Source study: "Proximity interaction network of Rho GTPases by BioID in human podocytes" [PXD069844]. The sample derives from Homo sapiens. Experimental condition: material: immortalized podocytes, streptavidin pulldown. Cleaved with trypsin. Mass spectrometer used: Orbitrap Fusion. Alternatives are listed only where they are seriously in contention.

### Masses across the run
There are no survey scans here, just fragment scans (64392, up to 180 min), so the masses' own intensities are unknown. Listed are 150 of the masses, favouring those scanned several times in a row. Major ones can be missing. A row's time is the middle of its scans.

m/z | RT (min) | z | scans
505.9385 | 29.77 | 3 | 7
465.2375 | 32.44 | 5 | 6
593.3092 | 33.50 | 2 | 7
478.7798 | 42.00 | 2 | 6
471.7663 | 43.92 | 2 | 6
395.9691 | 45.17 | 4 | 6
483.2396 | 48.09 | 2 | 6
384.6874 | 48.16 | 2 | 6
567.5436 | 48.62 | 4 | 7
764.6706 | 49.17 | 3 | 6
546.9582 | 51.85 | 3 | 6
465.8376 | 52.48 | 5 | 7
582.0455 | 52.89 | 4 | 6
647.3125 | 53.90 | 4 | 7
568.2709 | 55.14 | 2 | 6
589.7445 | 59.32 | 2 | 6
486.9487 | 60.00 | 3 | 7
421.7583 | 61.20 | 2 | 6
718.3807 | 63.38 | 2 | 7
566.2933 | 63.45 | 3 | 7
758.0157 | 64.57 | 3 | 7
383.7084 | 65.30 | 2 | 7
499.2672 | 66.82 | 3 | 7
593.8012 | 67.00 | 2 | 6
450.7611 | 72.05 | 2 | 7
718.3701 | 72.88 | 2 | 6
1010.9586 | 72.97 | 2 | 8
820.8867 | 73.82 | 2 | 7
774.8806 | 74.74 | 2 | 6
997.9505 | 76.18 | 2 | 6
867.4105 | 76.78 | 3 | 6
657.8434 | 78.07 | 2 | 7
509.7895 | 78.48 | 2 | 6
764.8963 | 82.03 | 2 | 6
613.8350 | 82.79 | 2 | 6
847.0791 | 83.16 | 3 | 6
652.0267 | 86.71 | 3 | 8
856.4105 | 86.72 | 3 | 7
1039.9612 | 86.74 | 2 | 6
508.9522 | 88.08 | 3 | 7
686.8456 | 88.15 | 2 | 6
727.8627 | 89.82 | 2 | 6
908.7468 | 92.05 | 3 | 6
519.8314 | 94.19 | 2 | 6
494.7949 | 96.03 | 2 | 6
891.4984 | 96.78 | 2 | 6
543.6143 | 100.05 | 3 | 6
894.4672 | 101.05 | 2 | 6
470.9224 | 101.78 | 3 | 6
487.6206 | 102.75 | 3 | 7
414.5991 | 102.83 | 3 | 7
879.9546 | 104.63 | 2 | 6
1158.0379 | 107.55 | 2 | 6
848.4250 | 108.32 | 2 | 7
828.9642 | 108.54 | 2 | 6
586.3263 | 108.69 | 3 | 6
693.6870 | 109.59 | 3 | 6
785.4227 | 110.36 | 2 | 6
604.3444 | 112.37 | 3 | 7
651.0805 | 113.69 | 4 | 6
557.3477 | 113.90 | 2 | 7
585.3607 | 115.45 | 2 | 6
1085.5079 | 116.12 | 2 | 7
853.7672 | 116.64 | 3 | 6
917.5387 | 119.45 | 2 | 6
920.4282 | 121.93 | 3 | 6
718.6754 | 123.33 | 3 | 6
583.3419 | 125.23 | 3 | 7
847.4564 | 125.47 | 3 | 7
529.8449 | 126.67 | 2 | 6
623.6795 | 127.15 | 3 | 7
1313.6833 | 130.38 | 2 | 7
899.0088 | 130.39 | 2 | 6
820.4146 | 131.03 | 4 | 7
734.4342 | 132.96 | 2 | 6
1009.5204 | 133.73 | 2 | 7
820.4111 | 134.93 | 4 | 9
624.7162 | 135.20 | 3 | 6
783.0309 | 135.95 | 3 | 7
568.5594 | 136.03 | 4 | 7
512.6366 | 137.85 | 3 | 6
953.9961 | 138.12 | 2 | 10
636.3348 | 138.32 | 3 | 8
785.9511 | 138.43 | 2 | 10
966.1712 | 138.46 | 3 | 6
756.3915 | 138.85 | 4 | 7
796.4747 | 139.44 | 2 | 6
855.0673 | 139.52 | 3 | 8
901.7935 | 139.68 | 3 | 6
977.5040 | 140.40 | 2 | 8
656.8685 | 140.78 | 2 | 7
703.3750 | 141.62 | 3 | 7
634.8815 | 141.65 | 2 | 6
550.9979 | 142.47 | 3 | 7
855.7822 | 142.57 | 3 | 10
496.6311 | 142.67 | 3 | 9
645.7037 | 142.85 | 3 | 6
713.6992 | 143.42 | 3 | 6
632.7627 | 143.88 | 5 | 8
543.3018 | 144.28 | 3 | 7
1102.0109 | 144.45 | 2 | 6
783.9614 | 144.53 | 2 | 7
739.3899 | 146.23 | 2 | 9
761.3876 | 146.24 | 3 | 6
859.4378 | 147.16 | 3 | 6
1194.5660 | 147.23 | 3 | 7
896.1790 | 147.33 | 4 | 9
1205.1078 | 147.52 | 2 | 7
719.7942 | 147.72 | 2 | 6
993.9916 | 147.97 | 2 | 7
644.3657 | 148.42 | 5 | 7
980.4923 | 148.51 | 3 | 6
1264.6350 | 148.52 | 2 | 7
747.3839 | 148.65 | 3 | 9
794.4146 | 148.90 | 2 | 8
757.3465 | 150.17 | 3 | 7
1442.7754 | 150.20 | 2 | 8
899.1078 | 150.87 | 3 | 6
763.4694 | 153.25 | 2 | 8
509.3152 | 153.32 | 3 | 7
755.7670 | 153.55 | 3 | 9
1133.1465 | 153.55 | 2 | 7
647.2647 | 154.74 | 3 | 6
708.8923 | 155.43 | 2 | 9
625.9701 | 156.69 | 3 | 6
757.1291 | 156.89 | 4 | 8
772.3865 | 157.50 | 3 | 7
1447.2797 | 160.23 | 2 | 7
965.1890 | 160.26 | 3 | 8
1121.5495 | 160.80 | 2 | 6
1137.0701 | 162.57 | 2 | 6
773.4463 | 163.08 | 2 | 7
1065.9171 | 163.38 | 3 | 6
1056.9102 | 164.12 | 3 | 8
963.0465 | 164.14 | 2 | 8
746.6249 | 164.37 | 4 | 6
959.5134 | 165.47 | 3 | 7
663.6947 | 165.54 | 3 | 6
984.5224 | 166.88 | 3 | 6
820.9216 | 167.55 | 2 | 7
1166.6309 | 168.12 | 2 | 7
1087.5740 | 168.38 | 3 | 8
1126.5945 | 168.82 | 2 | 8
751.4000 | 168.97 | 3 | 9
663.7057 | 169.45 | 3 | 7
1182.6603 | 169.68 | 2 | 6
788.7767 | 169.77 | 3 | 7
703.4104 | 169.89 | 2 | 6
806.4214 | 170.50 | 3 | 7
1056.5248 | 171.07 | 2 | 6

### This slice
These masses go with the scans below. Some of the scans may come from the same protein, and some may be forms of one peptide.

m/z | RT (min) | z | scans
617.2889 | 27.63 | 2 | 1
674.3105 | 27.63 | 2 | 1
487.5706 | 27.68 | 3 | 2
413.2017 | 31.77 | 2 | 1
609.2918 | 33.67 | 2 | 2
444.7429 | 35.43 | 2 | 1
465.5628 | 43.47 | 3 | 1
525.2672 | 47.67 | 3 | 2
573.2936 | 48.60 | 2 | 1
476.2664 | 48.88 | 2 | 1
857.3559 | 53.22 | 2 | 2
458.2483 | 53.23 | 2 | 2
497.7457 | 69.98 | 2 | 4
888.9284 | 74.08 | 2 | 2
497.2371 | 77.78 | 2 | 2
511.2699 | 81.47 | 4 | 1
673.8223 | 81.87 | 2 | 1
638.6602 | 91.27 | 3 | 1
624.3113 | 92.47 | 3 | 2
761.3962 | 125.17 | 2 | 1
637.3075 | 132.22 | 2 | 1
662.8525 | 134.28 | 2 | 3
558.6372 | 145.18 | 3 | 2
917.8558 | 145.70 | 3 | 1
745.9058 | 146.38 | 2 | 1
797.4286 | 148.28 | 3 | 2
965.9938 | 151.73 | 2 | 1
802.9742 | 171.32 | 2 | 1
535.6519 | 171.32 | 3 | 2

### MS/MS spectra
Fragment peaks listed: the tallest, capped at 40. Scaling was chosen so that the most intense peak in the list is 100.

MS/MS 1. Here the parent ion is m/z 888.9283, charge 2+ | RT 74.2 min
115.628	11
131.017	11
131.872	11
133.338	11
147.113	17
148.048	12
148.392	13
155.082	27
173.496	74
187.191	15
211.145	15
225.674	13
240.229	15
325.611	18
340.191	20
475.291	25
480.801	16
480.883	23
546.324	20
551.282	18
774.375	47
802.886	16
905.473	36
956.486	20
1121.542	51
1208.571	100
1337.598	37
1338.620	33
Leading candidate: TAGPLESSETEEASQLK
Confidence: 0.99
Runners-up: none
Fragment assignments: [(147.113, "y(1)"), (155.082, "b(2)-H2O"), (211.145, "int. PL"), (475.291, "y(4)"), (546.324, "y(5)"), (551.282, "b(6)-H2O"), (774.375, "y(14)++"), (802.886, "y(15)++"), (905.473, "y(8)"), (1121.542, "y(10)"), (1208.571, "y(11)"), (1337.598, "y(12)")]

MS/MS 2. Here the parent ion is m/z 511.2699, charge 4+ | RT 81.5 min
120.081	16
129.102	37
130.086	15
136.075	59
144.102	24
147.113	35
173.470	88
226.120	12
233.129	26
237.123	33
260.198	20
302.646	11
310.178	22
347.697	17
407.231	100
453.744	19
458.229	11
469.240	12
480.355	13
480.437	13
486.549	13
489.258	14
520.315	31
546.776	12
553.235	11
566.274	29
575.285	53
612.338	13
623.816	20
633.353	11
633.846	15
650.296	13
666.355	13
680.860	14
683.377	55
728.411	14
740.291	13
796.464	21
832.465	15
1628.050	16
Leading candidate: KKGEPGPPDADGPLYLPYK
Confidence: 0.99
Runners-up: none
Fragment assignments: [(129.102, "b(2)++"), (130.086, "y(1)-NH3"), (136.075, "immonium Y"), (147.113, "y(1)"), (310.178, "y(2)"), (347.697, "b(7)++"), (407.231, "y(3)"), (453.744, "b(9)++"), (489.258, "b(10)++"), (520.315, "y(4)"), (546.776, "b(11)++"), (566.274, "b(12)-H2O++"), (575.285, "b(12)++"), (623.816, "b(13)++"), (666.355, "y(5)-NH3"), (683.377, "y(5)"), (796.464, "y(6)")]

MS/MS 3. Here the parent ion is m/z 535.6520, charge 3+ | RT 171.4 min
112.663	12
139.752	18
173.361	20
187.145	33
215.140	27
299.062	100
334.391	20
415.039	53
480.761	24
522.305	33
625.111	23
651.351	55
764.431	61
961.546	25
Leading candidate: TLAFLVPVLEALYR
Confidence: 0.90
Runners-up: none
Fragment assignments: [(187.145, "a(2)"), (215.140, "b(2)"), (522.305, "y(4)"), (651.351, "y(5)"), (764.431, "y(6)")]

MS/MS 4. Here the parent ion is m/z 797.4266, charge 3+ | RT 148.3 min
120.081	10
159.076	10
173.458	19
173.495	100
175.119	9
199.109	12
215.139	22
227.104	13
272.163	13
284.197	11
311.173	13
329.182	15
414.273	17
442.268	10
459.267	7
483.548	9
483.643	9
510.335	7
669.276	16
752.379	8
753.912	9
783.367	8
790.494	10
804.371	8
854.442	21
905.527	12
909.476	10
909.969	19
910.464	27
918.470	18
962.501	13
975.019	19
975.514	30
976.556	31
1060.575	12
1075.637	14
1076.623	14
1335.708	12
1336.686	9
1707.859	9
Leading candidate: TGLGLLQDSGLC(cm)VVADKLNFIR
Confidence: 0.99
Runners-up: none
Fragment assignments: [(120.081, "immonium F"), (159.076, "b(2)"), (175.119, "y(1)"), (272.163, "b(3)"), (284.197, "int. LGL"), (311.173, "b(4)-H2O"), (329.182, "b(4)"), (414.273, "a(5)"), (442.268, "b(5)"), (790.494, "y(6)"), (854.442, "y(15)++"), (905.527, "y(7)"), (909.476, "y(16)-H2O++"), (918.470, "y(16)++"), (975.019, "y(17)++"), (975.514, "y(17)++ 13C"), (976.556, "y(8)"), (1075.637, "y(9)"), (1335.708, "y(11)"), (1707.859, "y(15)")]

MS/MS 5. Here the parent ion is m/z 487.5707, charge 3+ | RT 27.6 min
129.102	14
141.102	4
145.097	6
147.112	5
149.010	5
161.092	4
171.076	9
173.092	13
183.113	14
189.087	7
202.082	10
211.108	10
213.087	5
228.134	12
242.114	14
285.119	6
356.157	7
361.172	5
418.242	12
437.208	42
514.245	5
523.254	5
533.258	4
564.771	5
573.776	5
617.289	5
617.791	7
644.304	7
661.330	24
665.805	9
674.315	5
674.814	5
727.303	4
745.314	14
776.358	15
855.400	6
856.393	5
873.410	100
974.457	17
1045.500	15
Leading candidate: INSTATPDQDRDK
Confidence: 0.99
Runners-up: none
Fragment assignments: [(129.102, "y(1)-H2O"), (145.097, "int. TA-CO"), (147.112, "y(1)"), (161.092, "int. ST-CO"), (171.076, "int. ST-H2O"), (173.092, "int. TA"), (189.087, "int. ST"), (202.082, "int. NS"), (211.108, "b(2)-NH3"), (213.087, "int. PD"), (228.134, "b(2)"), (361.172, "int. STAT"), (418.242, "y(3)"), (437.208, "y(7)++"), (514.245, "y(9)-H2O++"), (523.254, "y(9)++"), (564.771, "y(10)-H2O++"), (573.776, "y(10)++"), (617.289, "y(11)++"), (617.791, "y(11)++ 13C"), (644.304, "y(5)-NH3"), (661.330, "y(5)"), (665.805, "y(12)-NH3++"), (674.315, "y(12)++"), (674.814, "y(12)++ 13C"), (727.303, "int. PDQDRD"), (776.358, "y(6)"), (855.400, "y(7)-H2O"), (856.393, "y(7)-NH3"), (873.410, "y(7)"), (974.457, "y(8)"), (1045.500, "y(9)")]

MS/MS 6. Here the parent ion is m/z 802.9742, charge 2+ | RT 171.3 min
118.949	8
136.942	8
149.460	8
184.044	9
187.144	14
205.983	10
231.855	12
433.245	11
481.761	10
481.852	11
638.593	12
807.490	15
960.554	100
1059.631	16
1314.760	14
Leading candidate: TLAFLVPVLEALYR
Confidence: 0.60
Runners-up: none
Fragment assignments: [(187.144, "a(2)"), (433.245, "b(4)"), (960.554, "y(8)"), (1059.631, "y(9)")]

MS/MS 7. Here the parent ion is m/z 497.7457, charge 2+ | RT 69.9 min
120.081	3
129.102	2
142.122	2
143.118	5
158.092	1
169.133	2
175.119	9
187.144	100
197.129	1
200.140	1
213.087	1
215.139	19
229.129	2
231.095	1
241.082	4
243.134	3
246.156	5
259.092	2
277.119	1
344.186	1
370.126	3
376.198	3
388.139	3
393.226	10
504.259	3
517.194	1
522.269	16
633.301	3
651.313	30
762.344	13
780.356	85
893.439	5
Leading candidate: TLEEEFAR
Confidence: 0.99
Runners-up: none
Fragment assignments: [(120.081, "immonium F"), (158.092, "y(1)-NH3"), (175.119, "y(1)"), (187.144, "a(2)"), (197.129, "b(2)-H2O"), (215.139, "b(2)"), (229.129, "y(2)-NH3"), (241.082, "int. EE-H2O"), (243.134, "int. LE"), (246.156, "y(2)"), (259.092, "int. EE"), (277.119, "int. EF"), (344.186, "b(3)"), (370.126, "int. EEE-H2O"), (376.198, "y(3)-NH3"), (388.139, "int. EEE"), (393.226, "y(3)"), (504.259, "y(4)-H2O"), (522.269, "y(4)"), (633.301, "y(5)-H2O"), (651.313, "y(5)"), (762.344, "y(6)-H2O"), (780.356, "y(6)"), (893.439, "y(7)")]

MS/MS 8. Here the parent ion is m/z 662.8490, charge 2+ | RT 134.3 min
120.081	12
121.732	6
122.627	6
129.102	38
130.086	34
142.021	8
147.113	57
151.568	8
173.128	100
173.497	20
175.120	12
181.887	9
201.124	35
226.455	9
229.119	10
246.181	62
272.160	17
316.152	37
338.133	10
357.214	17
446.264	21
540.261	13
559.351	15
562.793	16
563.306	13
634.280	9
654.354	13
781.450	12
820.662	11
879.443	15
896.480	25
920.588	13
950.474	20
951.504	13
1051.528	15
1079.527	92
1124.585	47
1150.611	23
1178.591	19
Leading candidate: LLHAEEWAEVK
Confidence: 0.60
Runners-up: none
Fragment assignments: [(129.102, "y(1)-H2O"), (130.086, "y(1)-NH3"), (147.113, "y(1)"), (246.181, "y(2)"), (357.214, "y(3)-H2O"), (446.264, "y(4)"), (540.261, "b(9)++"), (879.443, "b(7)"), (950.474, "b(8)"), (1051.528, "a(9)"), (1079.527, "b(9)"), (1178.591, "b(10)")]

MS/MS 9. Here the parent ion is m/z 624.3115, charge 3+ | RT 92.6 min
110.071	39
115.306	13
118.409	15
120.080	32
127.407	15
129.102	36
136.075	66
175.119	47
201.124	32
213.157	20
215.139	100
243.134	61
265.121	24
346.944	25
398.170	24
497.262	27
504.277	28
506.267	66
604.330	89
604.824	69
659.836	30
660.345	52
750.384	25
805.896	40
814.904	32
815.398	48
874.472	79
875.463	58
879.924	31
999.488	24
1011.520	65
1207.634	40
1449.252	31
Leading candidate: IEEYEPVHSLEELQR
Confidence: 0.90
Runners-up: none
Fragment assignments: [(110.071, "immonium H"), (136.075, "immonium Y"), (175.119, "y(1)"), (201.124, "int. SL"), (215.139, "a(2)"), (243.134, "b(2)"), (497.262, "y(8)-H2O++"), (506.267, "y(8)++"), (604.330, "y(10)++"), (659.836, "y(11)-H2O++"), (660.345, "y(11)-NH3++"), (750.384, "y(12)++"), (805.896, "y(13)-H2O++"), (814.904, "y(13)++"), (874.472, "y(7)"), (1011.520, "y(8)"), (1207.634, "y(10)")]

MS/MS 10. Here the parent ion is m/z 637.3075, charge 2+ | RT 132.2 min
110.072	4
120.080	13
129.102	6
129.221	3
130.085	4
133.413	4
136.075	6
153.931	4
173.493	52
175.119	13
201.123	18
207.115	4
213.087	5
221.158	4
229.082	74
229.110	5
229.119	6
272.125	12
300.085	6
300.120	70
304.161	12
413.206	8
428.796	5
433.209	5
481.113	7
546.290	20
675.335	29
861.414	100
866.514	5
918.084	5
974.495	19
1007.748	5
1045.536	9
Leading candidate: (fo)-EAAIWELEER
Confidence: 0.90
Runners-up: none
Fragment assignments: [(175.119, "y(1)"), (229.082, "b(2)"), (272.125, "a(3)"), (300.120, "b(3)"), (304.161, "y(2)"), (413.206, "b(4)"), (433.209, "y(3)"), (546.290, "y(4)"), (675.335, "y(5)"), (861.414, "y(6)"), (974.495, "y(7)"), (1045.536, "y(8)")]

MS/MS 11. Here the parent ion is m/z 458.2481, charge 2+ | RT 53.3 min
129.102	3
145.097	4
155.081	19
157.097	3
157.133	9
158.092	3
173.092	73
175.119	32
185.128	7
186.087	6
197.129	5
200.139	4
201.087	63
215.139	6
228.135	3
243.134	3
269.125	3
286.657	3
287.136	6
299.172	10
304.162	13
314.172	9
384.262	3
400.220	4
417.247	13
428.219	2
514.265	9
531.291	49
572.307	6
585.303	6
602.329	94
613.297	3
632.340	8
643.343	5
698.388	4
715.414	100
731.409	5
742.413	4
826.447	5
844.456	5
Leading candidate: AELANIER
Confidence: 0.99
Runners-up: none
Fragment assignments: [(157.133, "int. LA-CO"), (158.092, "y(1)-NH3"), (173.092, "a(2)"), (175.119, "y(1)"), (185.128, "int. LA"), (186.087, "int. AN"), (200.139, "int. NI-CO"), (201.087, "b(2)"), (215.139, "int. EL-CO"), (228.135, "int. NI"), (243.134, "int. EL"), (287.136, "y(2)-NH3"), (299.172, "int. LAN"), (304.162, "y(2)"), (314.172, "b(3)"), (400.220, "y(3)-NH3"), (417.247, "y(3)"), (428.219, "int. ELAN"), (514.265, "y(4)-NH3"), (531.291, "y(4)"), (585.303, "y(5)-NH3"), (602.329, "y(5)"), (698.388, "y(6)-NH3"), (715.414, "y(6)"), (826.447, "y(7)-H2O"), (844.456, "y(7)")]

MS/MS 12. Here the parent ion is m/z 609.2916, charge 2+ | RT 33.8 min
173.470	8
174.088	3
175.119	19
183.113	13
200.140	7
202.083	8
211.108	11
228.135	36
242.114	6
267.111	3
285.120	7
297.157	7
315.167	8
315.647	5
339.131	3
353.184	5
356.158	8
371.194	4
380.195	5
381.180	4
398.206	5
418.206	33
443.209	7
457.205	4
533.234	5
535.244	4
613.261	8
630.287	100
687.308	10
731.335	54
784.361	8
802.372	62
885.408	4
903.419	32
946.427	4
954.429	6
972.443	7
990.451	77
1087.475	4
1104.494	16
Relative to scan 5, this peptide measures about 243.12 Da lighter. Shared peaks include scan 5's b(2). Moved by the same mass, divided by the ion's charge: scan 5's y(3) to 175.119 (y(1) here), y(5) to 418.206 (y(3) here), y(6) to 533.234 (y(4) here), y(7) to 630.287 (y(5) here), y(7)++ to 315.647 (y(5)++ here).
Leading candidate: INSTATPDQDR
Confidence: 0.99
Runners-up: none
Fragment assignments: [(174.088, "int. NS-CO"), (175.119, "y(1)"), (200.140, "a(2)"), (202.083, "int. NS"), (211.108, "b(2)-NH3"), (228.135, "b(2)"), (297.157, "b(3)-H2O"), (315.167, "b(3)"), (315.647, "y(5)++"), (371.194, "int. TATP"), (398.206, "b(4)-H2O"), (418.206, "y(3)"), (443.209, "y(8)-H2O++"), (533.234, "y(4)"), (613.261, "y(5)-NH3"), (630.287, "y(5)"), (731.335, "y(6)"), (784.361, "y(7)-H2O"), (802.372, "y(7)"), (885.408, "y(8)-H2O"), (903.419, "y(8)"), (972.443, "y(9)-H2O"), (990.451, "y(9)"), (1087.475, "y(10)-NH3"), (1104.494, "y(10)")]

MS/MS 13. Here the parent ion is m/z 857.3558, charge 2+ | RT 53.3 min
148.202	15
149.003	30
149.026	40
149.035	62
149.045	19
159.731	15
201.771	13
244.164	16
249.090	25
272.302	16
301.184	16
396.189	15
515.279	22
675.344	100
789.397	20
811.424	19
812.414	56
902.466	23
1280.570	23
Leading candidate: M(ox)TGESEC(cm)LNPSTQSR
Confidence: 0.90
Runners-up: none
Fragment assignments: [(249.090, "b(2)"), (675.344, "y(6)"), (789.397, "y(7)"), (902.466, "y(8)")]

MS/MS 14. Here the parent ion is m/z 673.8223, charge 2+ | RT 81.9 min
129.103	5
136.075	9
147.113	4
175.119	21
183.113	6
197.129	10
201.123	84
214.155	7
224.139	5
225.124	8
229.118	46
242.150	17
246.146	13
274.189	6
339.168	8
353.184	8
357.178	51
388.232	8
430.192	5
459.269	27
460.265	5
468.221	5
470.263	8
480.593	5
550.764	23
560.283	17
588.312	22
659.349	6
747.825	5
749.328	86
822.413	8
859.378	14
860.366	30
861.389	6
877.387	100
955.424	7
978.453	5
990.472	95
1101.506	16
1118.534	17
Leading candidate: DLQLQC(cm)EANVR
Confidence: 0.99
Runners-up: none
Fragment assignments: [(175.119, "y(1)"), (201.123, "a(2)"), (214.155, "int. LQ-CO"), (229.118, "b(2)"), (242.150, "int. LQ"), (274.189, "y(2)"), (339.168, "b(3)-H2O"), (357.178, "b(3)"), (388.232, "y(3)"), (430.192, "y(7)-H2O++"), (459.269, "y(4)"), (470.263, "b(4)"), (550.764, "y(9)-H2O++"), (588.312, "y(5)"), (749.328, "y(6)"), (859.378, "y(7)-H2O"), (860.366, "y(7)-NH3"), (877.387, "y(7)"), (990.472, "y(8)"), (1101.506, "y(9)-NH3"), (1118.534, "y(9)")]

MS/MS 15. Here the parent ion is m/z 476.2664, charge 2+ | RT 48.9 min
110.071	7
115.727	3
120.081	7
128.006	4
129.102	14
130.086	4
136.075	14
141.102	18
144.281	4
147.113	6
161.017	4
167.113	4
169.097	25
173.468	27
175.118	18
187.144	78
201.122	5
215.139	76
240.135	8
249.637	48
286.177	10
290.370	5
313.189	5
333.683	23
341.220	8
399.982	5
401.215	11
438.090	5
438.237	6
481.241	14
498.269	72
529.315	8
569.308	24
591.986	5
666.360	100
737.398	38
Leading candidate: TLAPAPPER
Confidence: 0.99
Runners-up: none
Fragment assignments: [(141.102, "int. AP-CO"), (169.097, "int. AP"), (175.118, "y(1)"), (187.144, "a(2)"), (215.139, "b(2)"), (240.135, "int. APA"), (249.637, "y(4)++"), (286.177, "b(3)"), (333.683, "y(6)++"), (401.215, "y(3)"), (481.241, "y(4)-NH3"), (498.269, "y(4)"), (569.308, "y(5)"), (666.360, "y(6)"), (737.398, "y(7)")]

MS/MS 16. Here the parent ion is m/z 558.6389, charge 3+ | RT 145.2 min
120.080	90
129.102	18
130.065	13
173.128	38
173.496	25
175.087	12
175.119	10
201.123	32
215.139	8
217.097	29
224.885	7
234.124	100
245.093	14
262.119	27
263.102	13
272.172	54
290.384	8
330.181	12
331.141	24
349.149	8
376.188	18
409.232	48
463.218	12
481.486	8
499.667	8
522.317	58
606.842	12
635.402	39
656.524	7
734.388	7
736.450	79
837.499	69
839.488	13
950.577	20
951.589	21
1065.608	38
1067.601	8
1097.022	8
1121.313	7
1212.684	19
Leading candidate: NFSLFDLTTLIHPR
Confidence: 0.99
Runners-up: none
Fragment assignments: [(120.080, "immonium F"), (173.128, "int. SL-CO"), (175.119, "y(1)"), (201.123, "int. SL"), (215.139, "int. LT"), (234.124, "a(2)"), (245.093, "b(2)-NH3"), (262.119, "b(2)"), (263.102, "int. FD"), (272.172, "y(2)"), (331.141, "b(3)-H2O"), (349.149, "b(3)"), (376.188, "int. LFD"), (409.232, "y(3)"), (463.218, "int. SLFD"), (522.317, "y(4)"), (606.842, "y(10)++"), (635.402, "y(5)"), (736.450, "y(6)"), (837.499, "y(7)"), (950.577, "y(8)"), (1065.608, "y(9)"), (1212.684, "y(10)")]

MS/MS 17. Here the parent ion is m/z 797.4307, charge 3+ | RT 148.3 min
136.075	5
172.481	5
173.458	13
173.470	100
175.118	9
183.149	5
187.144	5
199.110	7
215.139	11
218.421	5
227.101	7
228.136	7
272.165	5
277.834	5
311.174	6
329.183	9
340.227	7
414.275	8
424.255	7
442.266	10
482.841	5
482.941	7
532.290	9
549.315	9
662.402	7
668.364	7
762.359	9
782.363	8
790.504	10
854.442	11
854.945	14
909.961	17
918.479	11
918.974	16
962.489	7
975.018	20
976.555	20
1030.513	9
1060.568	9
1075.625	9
The same precursor as scan 4 and at about the same time. The peaks in common include that scan's b(5), y(1), y(6), y(8), y(9), y(15)++, y(16)++ and y(17)++.
Leading candidate: TGLGLLQDSGLC(cm)VVADKLNFIR
Confidence: 0.99
Runners-up: none
Fragment assignments: [(175.118, "y(1)"), (228.136, "int. GLG"), (272.165, "b(3)"), (311.174, "b(4)-H2O"), (329.183, "b(4)"), (414.275, "a(5)"), (424.255, "b(5)-H2O"), (442.266, "b(5)"), (532.290, "y(4)-NH3"), (549.315, "y(4)"), (662.402, "y(5)"), (668.364, "y(11)++"), (790.504, "y(6)"), (854.442, "y(15)++"), (854.945, "y(15)++ 13C"), (909.961, "y(16)-NH3++"), (918.479, "y(16)++"), (918.974, "y(16)++ 13C"), (975.018, "y(17)++"), (976.555, "y(8)"), (1075.625, "y(9)")]

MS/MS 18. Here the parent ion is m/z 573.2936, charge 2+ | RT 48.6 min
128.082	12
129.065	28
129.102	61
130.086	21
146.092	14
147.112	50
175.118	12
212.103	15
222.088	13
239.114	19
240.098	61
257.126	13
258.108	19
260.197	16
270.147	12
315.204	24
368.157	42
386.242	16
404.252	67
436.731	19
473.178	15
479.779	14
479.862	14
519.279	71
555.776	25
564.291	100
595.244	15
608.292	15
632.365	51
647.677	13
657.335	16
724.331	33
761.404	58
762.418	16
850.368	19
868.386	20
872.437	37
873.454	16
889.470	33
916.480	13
Leading candidate: QQQELDGSLK
Confidence: 0.99
Runners-up: none
Fragment assignments: [(129.102, "y(1)-H2O"), (130.086, "y(1)-NH3"), (147.112, "y(1)"), (239.114, "b(2)-H2O"), (240.098, "b(2)-NH3"), (257.126, "b(2)"), (258.108, "int. QE"), (260.197, "y(2)"), (368.157, "b(3)-NH3"), (386.242, "y(4)-H2O"), (404.252, "y(4)"), (519.279, "y(5)"), (564.291, "parent-H2O++"), (632.365, "y(6)"), (724.331, "b(6)-H2O"), (761.404, "y(7)"), (868.386, "b(8)-H2O"), (872.437, "y(8)-NH3"), (889.470, "y(8)")]

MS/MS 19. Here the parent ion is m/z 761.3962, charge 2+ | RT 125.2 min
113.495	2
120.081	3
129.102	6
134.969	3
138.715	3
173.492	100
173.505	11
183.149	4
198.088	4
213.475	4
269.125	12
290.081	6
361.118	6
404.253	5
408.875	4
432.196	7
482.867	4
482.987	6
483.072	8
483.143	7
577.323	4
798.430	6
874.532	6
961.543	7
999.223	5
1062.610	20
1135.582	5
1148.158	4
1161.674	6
Leading candidate: AGC(cm)AVTSLLASELTK
Confidence: 0.90
Runners-up: none
Fragment assignments: [(129.102, "y(1)-H2O"), (290.081, "b(3)"), (361.118, "b(4)"), (577.323, "y(5)"), (874.532, "y(8)"), (961.543, "y(9)"), (1062.610, "y(10)"), (1161.674, "y(11)")]

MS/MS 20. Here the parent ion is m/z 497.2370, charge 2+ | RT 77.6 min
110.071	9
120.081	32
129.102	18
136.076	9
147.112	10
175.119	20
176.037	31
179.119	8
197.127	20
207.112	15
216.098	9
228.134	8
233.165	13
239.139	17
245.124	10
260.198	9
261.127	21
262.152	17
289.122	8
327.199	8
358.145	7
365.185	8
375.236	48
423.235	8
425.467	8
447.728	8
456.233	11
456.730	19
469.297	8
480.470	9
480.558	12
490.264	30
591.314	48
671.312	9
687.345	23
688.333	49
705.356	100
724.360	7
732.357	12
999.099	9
Leading candidate: LM(ox)QDDISR
Confidence: 0.99
Runners-up: none
Fragment assignments: [(175.119, "y(1)"), (197.127, "b(2)-CH4SO"), (245.124, "y(2)-NH3"), (261.127, "b(2)"), (262.152, "y(2)"), (375.236, "y(3)"), (490.264, "y(4)")]

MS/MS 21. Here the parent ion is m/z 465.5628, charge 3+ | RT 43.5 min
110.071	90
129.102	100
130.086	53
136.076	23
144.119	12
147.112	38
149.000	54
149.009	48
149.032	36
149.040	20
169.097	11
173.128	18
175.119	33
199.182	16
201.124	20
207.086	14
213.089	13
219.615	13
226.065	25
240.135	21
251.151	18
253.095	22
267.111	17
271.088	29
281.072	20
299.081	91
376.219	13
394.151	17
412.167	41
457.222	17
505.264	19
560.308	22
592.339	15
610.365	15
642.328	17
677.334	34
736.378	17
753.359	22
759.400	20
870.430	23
Leading candidate: C(cm)HLLVEHETQK
Confidence: 0.99
Runners-up: none
Fragment assignments: [(110.071, "immonium H"), (129.102, "y(1)-H2O"), (130.086, "y(1)-NH3"), (147.112, "y(1)"), (251.151, "int. HL"), (267.111, "int. EH"), (271.088, "a(2)"), (281.072, "b(2)-H2O"), (299.081, "b(2)"), (376.219, "y(3)"), (394.151, "b(3)-H2O"), (412.167, "b(3)"), (505.264, "y(4)"), (753.359, "b(6)"), (870.430, "y(7)")]

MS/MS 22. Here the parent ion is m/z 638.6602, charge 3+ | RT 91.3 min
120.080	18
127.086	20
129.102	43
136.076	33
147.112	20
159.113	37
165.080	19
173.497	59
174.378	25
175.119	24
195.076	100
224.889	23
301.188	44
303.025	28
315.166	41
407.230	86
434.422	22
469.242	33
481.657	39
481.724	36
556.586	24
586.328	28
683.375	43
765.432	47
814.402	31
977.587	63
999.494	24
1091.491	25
Relative to scan 2, the neutral mass is about 128.09 Da lighter. Shared peaks include scan 2's y(1), y(3) and y(5).
Leading candidate: KGEPGPPDADGPLYLPYK
Confidence: 0.90
Runners-up: none
Fragment assignments: [(129.102, "y(1)-H2O"), (136.076, "immonium Y"), (147.112, "y(1)"), (315.166, "b(3)"), (407.230, "y(3)"), (469.242, "b(5)"), (683.375, "y(5)")]

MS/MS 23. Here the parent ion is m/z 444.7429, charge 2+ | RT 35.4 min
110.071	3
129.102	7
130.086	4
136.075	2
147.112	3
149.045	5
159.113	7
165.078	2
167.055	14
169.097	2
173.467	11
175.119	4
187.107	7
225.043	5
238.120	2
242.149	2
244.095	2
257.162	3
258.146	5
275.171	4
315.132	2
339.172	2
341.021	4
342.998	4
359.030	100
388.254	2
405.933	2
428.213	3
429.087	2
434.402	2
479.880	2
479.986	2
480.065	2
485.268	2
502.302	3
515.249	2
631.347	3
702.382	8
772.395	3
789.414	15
Leading candidate: VSAENLQK
Confidence: 0.99
Runners-up: none
Fragment assignments: [(129.102, "y(1)-H2O"), (130.086, "y(1)-NH3"), (147.112, "y(1)"), (159.113, "a(2)"), (169.097, "b(2)-H2O"), (187.107, "b(2)"), (257.162, "y(2)-H2O"), (258.146, "b(3)"), (275.171, "y(2)"), (315.132, "int. AEN"), (388.254, "y(3)"), (428.213, "int. AENL"), (485.268, "y(4)-NH3"), (502.302, "y(4)"), (631.347, "y(5)"), (702.382, "y(6)"), (772.395, "y(7)-NH3"), (789.414, "y(7)")]

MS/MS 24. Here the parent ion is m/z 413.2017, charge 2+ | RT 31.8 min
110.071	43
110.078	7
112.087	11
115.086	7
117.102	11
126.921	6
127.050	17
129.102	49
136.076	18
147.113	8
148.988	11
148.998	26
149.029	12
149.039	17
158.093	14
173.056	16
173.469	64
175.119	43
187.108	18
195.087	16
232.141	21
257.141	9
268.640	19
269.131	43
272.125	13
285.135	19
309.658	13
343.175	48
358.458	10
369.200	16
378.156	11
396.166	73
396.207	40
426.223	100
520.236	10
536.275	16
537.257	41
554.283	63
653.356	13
Leading candidate: GDVQGHGR
Confidence: 0.99
Runners-up: none
Fragment assignments: [(110.071, "immonium H"), (112.087, "immonium R-NH3"), (158.093, "y(1)-NH3"), (173.056, "b(2)"), (175.119, "y(1)"), (195.087, "int. GH"), (232.141, "y(2)"), (269.131, "y(5)-NH3++"), (272.125, "b(3)"), (369.200, "y(3)"), (426.223, "y(4)"), (537.257, "y(5)-NH3"), (554.283, "y(5)"), (653.356, "y(6)")]

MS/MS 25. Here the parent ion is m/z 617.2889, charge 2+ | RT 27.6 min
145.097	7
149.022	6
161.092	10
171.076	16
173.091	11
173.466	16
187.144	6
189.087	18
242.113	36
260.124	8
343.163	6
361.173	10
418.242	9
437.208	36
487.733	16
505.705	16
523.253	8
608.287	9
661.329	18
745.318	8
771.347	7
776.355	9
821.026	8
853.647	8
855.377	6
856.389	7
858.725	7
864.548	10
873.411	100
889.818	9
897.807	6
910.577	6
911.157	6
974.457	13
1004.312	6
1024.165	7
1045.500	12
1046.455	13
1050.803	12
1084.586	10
Compared with scan 5, this peptide measures about 227.13 Da lighter. Shared peaks include scan 5's y(3), y(5), y(6), y(7), y(7)++, y(8), y(9) and y(9)++.
Leading candidate: STATPDQDRDK
Confidence: 0.99
Runners-up: none
Fragment assignments: [(145.097, "int. TA-CO"), (161.092, "a(2)"), (171.076, "b(2)-H2O"), (173.091, "int. TA"), (189.087, "b(2)"), (242.113, "b(3)-H2O"), (260.124, "b(3)"), (343.163, "b(4)-H2O"), (361.173, "b(4)"), (418.242, "y(3)"), (437.208, "y(7)++"), (487.733, "y(8)++"), (523.253, "y(9)++"), (608.287, "parent-H2O++"), (661.329, "y(5)"), (776.355, "y(6)"), (856.389, "y(7)-NH3"), (873.411, "y(7)"), (974.457, "y(8)"), (1045.500, "y(9)")]

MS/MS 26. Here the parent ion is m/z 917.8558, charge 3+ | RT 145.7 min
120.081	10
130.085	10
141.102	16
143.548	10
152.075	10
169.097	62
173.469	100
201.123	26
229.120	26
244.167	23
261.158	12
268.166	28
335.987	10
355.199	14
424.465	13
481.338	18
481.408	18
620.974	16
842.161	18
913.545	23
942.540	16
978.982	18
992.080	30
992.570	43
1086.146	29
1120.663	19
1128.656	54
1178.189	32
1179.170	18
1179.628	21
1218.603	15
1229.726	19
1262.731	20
Leading candidate: VEPAVSSVVNSIQVLTSKAAILETAPK
Confidence: 0.90
Runners-up: none
Fragment assignments: [(130.085, "y(1)-NH3"), (201.123, "a(2)"), (229.120, "b(2)"), (244.167, "y(2)"), (268.166, "int. PAV"), (355.199, "int. PAVS"), (913.545, "y(9)"), (942.540, "y(18)++"), (992.080, "y(19)++"), (1128.656, "y(11)"), (1178.189, "y(23)++"), (1229.726, "y(12)")]

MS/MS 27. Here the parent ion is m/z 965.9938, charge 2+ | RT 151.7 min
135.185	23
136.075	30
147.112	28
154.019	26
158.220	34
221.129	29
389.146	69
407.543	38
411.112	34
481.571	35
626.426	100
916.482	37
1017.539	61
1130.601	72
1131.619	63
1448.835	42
Leading candidate: WDSLEGLLTC(cm)EPGLLVK
Confidence: 0.90
Runners-up: none
Fragment assignments: [(147.112, "y(1)"), (389.146, "b(3)"), (626.426, "y(6)"), (916.482, "y(8)"), (1017.539, "y(9)"), (1130.601, "y(10)")]

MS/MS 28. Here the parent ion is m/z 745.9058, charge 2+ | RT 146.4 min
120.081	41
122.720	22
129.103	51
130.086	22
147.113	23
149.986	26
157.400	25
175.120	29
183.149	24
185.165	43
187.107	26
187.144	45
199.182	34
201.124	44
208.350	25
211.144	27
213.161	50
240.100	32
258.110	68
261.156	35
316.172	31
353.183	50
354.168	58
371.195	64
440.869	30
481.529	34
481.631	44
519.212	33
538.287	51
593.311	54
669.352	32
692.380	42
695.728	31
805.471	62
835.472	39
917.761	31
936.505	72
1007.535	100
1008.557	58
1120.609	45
Leading candidate: QELLAMLVNFANK
Confidence: 0.99
Runners-up: none
Fragment assignments: [(120.081, "immonium F"), (129.103, "y(1)-H2O"), (130.086, "y(1)-NH3"), (147.113, "y(1)"), (185.165, "int. LV-CO"), (213.161, "int. LV"), (240.100, "b(2)-H2O"), (258.110, "b(2)"), (261.156, "y(2)"), (316.172, "int. LAM"), (353.183, "b(3)-H2O"), (354.168, "b(3)-NH3"), (371.195, "b(3)"), (538.287, "b(5)-NH3"), (593.311, "y(5)"), (692.380, "y(6)"), (805.471, "y(7)"), (936.505, "y(8)"), (1007.535, "y(9)"), (1120.609, "y(10)")]

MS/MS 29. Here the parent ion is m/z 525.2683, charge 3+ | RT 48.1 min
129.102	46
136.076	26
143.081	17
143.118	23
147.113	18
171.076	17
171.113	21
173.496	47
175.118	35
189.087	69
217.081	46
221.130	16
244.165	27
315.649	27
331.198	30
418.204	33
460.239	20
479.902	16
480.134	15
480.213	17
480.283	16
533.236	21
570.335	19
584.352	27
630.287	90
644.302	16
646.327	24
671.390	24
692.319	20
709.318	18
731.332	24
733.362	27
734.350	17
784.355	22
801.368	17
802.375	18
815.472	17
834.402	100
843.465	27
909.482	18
Relative to scan 12, this peptide measures about 356.21 Da heavier. The peaks in common include that scan's y(1), y(3), y(4), y(5), y(5)++, y(6) and y(7). Shifted by that mass: that scan's b(2) to 584.352 (b(5) here), b(3) to 671.390 (b(6) here).
Leading candidate: SLRINSTATPDQDR
Confidence: 0.99
Runners-up: none
Fragment assignments: [(175.118, "y(1)"), (315.649, "y(5)++"), (418.204, "y(3)"), (533.236, "y(4)"), (584.352, "b(5)"), (630.287, "y(5)"), (671.390, "b(6)"), (731.332, "y(6)"), (784.355, "y(7)-H2O"), (802.375, "y(7)"), (815.472, "a(8)"), (843.465, "b(8)")]

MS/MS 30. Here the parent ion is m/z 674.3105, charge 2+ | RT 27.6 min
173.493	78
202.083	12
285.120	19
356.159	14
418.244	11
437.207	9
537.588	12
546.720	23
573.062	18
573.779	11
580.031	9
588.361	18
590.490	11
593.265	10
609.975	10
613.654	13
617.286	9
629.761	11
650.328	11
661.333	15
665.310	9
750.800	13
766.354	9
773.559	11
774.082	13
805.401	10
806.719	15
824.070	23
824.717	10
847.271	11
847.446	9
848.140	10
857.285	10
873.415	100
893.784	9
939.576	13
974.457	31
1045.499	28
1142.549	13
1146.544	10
Against scan 5, the neutral mass is about 113.08 Da lighter. Shared peaks include scan 5's y(3), y(5), y(7), y(7)++, y(8), y(9), y(10)++ and y(11)++.
Leading candidate: NSTATPDQDRDK
Confidence: 0.99
Runners-up: none
Fragment assignments: [(202.083, "b(2)"), (285.120, "b(3)-H2O"), (356.159, "b(4)-H2O"), (418.244, "y(3)"), (437.207, "y(7)++"), (573.779, "y(10)++"), (617.286, "y(11)++"), (661.333, "y(5)"), (665.310, "parent-H2O++"), (873.415, "y(7)"), (974.457, "y(8)"), (1045.499, "y(9)"), (1146.544, "y(10)")]

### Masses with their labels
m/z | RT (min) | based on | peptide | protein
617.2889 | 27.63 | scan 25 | STATPDQDRDK | SLK
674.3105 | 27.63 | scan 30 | NSTATPDQDRDK | SLK
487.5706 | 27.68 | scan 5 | INSTATPDQDRDK | SLK
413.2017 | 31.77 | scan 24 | GDVQGHGR | SPECC1
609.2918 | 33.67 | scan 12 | INSTATPDQDR | SLK
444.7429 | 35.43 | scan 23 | VSAENLQK | DIAPH1
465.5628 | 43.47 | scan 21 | C(cm)HLLVEHETQK | SLK (or a close relative)
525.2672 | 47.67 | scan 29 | SLRINSTATPDQDR | SLK
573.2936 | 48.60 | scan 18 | QQQELDGSLK | SLK
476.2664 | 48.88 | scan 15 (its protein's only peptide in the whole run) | TLAPAPPER | TCOF1 (rests on one peptide)
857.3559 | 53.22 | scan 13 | M(ox)TGESEC(cm)LNPSTQSR | SLK
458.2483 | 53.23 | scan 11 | AELANIER | SLK
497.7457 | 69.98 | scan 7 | TLEEEFAR | SLK
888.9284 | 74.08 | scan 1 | TAGPLESSETEEASQLK | RRBP1
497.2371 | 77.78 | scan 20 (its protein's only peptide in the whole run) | LM(ox)QDDISR | ERCC6 (rests on one peptide)
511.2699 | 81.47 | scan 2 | KKGEPGPPDADGPLYLPYK | RRBP1
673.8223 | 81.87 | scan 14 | DLQLQC(cm)EANVR | SLK
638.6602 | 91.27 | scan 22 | KGEPGPPDADGPLYLPYK | RRBP1
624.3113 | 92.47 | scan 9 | IEEYEPVHSLEELQR | CEMIP2
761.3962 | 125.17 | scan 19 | AGC(cm)AVTSLLASELTK | DIAPH1
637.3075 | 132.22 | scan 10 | (fo)-EAAIWELEER | SLK
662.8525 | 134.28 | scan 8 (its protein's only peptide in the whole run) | LLHAEEWAEVK (uncertain) | ATOH1, if the peptide is right (rests on one peptide)
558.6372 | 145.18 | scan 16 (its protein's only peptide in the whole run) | NFSLFDLTTLIHPR | TRPC4 (rests on one peptide)
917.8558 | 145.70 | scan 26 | VEPAVSSVVNSIQVLTSKAAILETAPK | RRBP1
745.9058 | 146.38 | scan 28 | QELLAMLVNFANK | SOWAHC
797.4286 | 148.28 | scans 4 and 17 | TGLGLLQDSGLC(cm)VVADKLNFIR | POLR1B
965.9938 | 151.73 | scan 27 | WDSLEGLLTC(cm)EPGLLVK | SOWAHC
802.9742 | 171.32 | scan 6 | TLAFLVPVLEALYR (uncertain) | DDX10, if the peptide is right
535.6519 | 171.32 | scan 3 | TLAFLVPVLEALYR | DDX10

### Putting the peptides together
- Scans 1, 2, 22 and 26: 4 peptides of Ribosome-binding protein 1 (RRBP1, Q9P2E9). These scans cover residues 149-175, 633-651 and 1334-1350 of its 1410 residues.
- Scans 5, 7, 10, 11, 12, 13, 14, 18, 21, 25, 29 and 30: 12 peptides of STE20-like serine/threonine-protein kinase (SLK, Q9H2G2). These scans cover residues 967-976, 984-991, 1005-1014, 1089-1104, 1133-1143, 1153-1163, 1188-1195 and 1206-1220 of its 1235 residues. 1 of the peptides could also come from a close relative.
- Scans 19 and 23: 2 peptides of Protein diaphanous homolog 1 (DIAPH1, O60610). These scans cover residues 1050-1057 and 1225-1239 of its 1272 residues.
- Scans 27 and 28: 2 peptides of Ankyrin repeat domain-containing protein SOWAHC (SOWAHC, Q53LP3). These scans cover residues 280-296 and 315-327 of its 525 residues.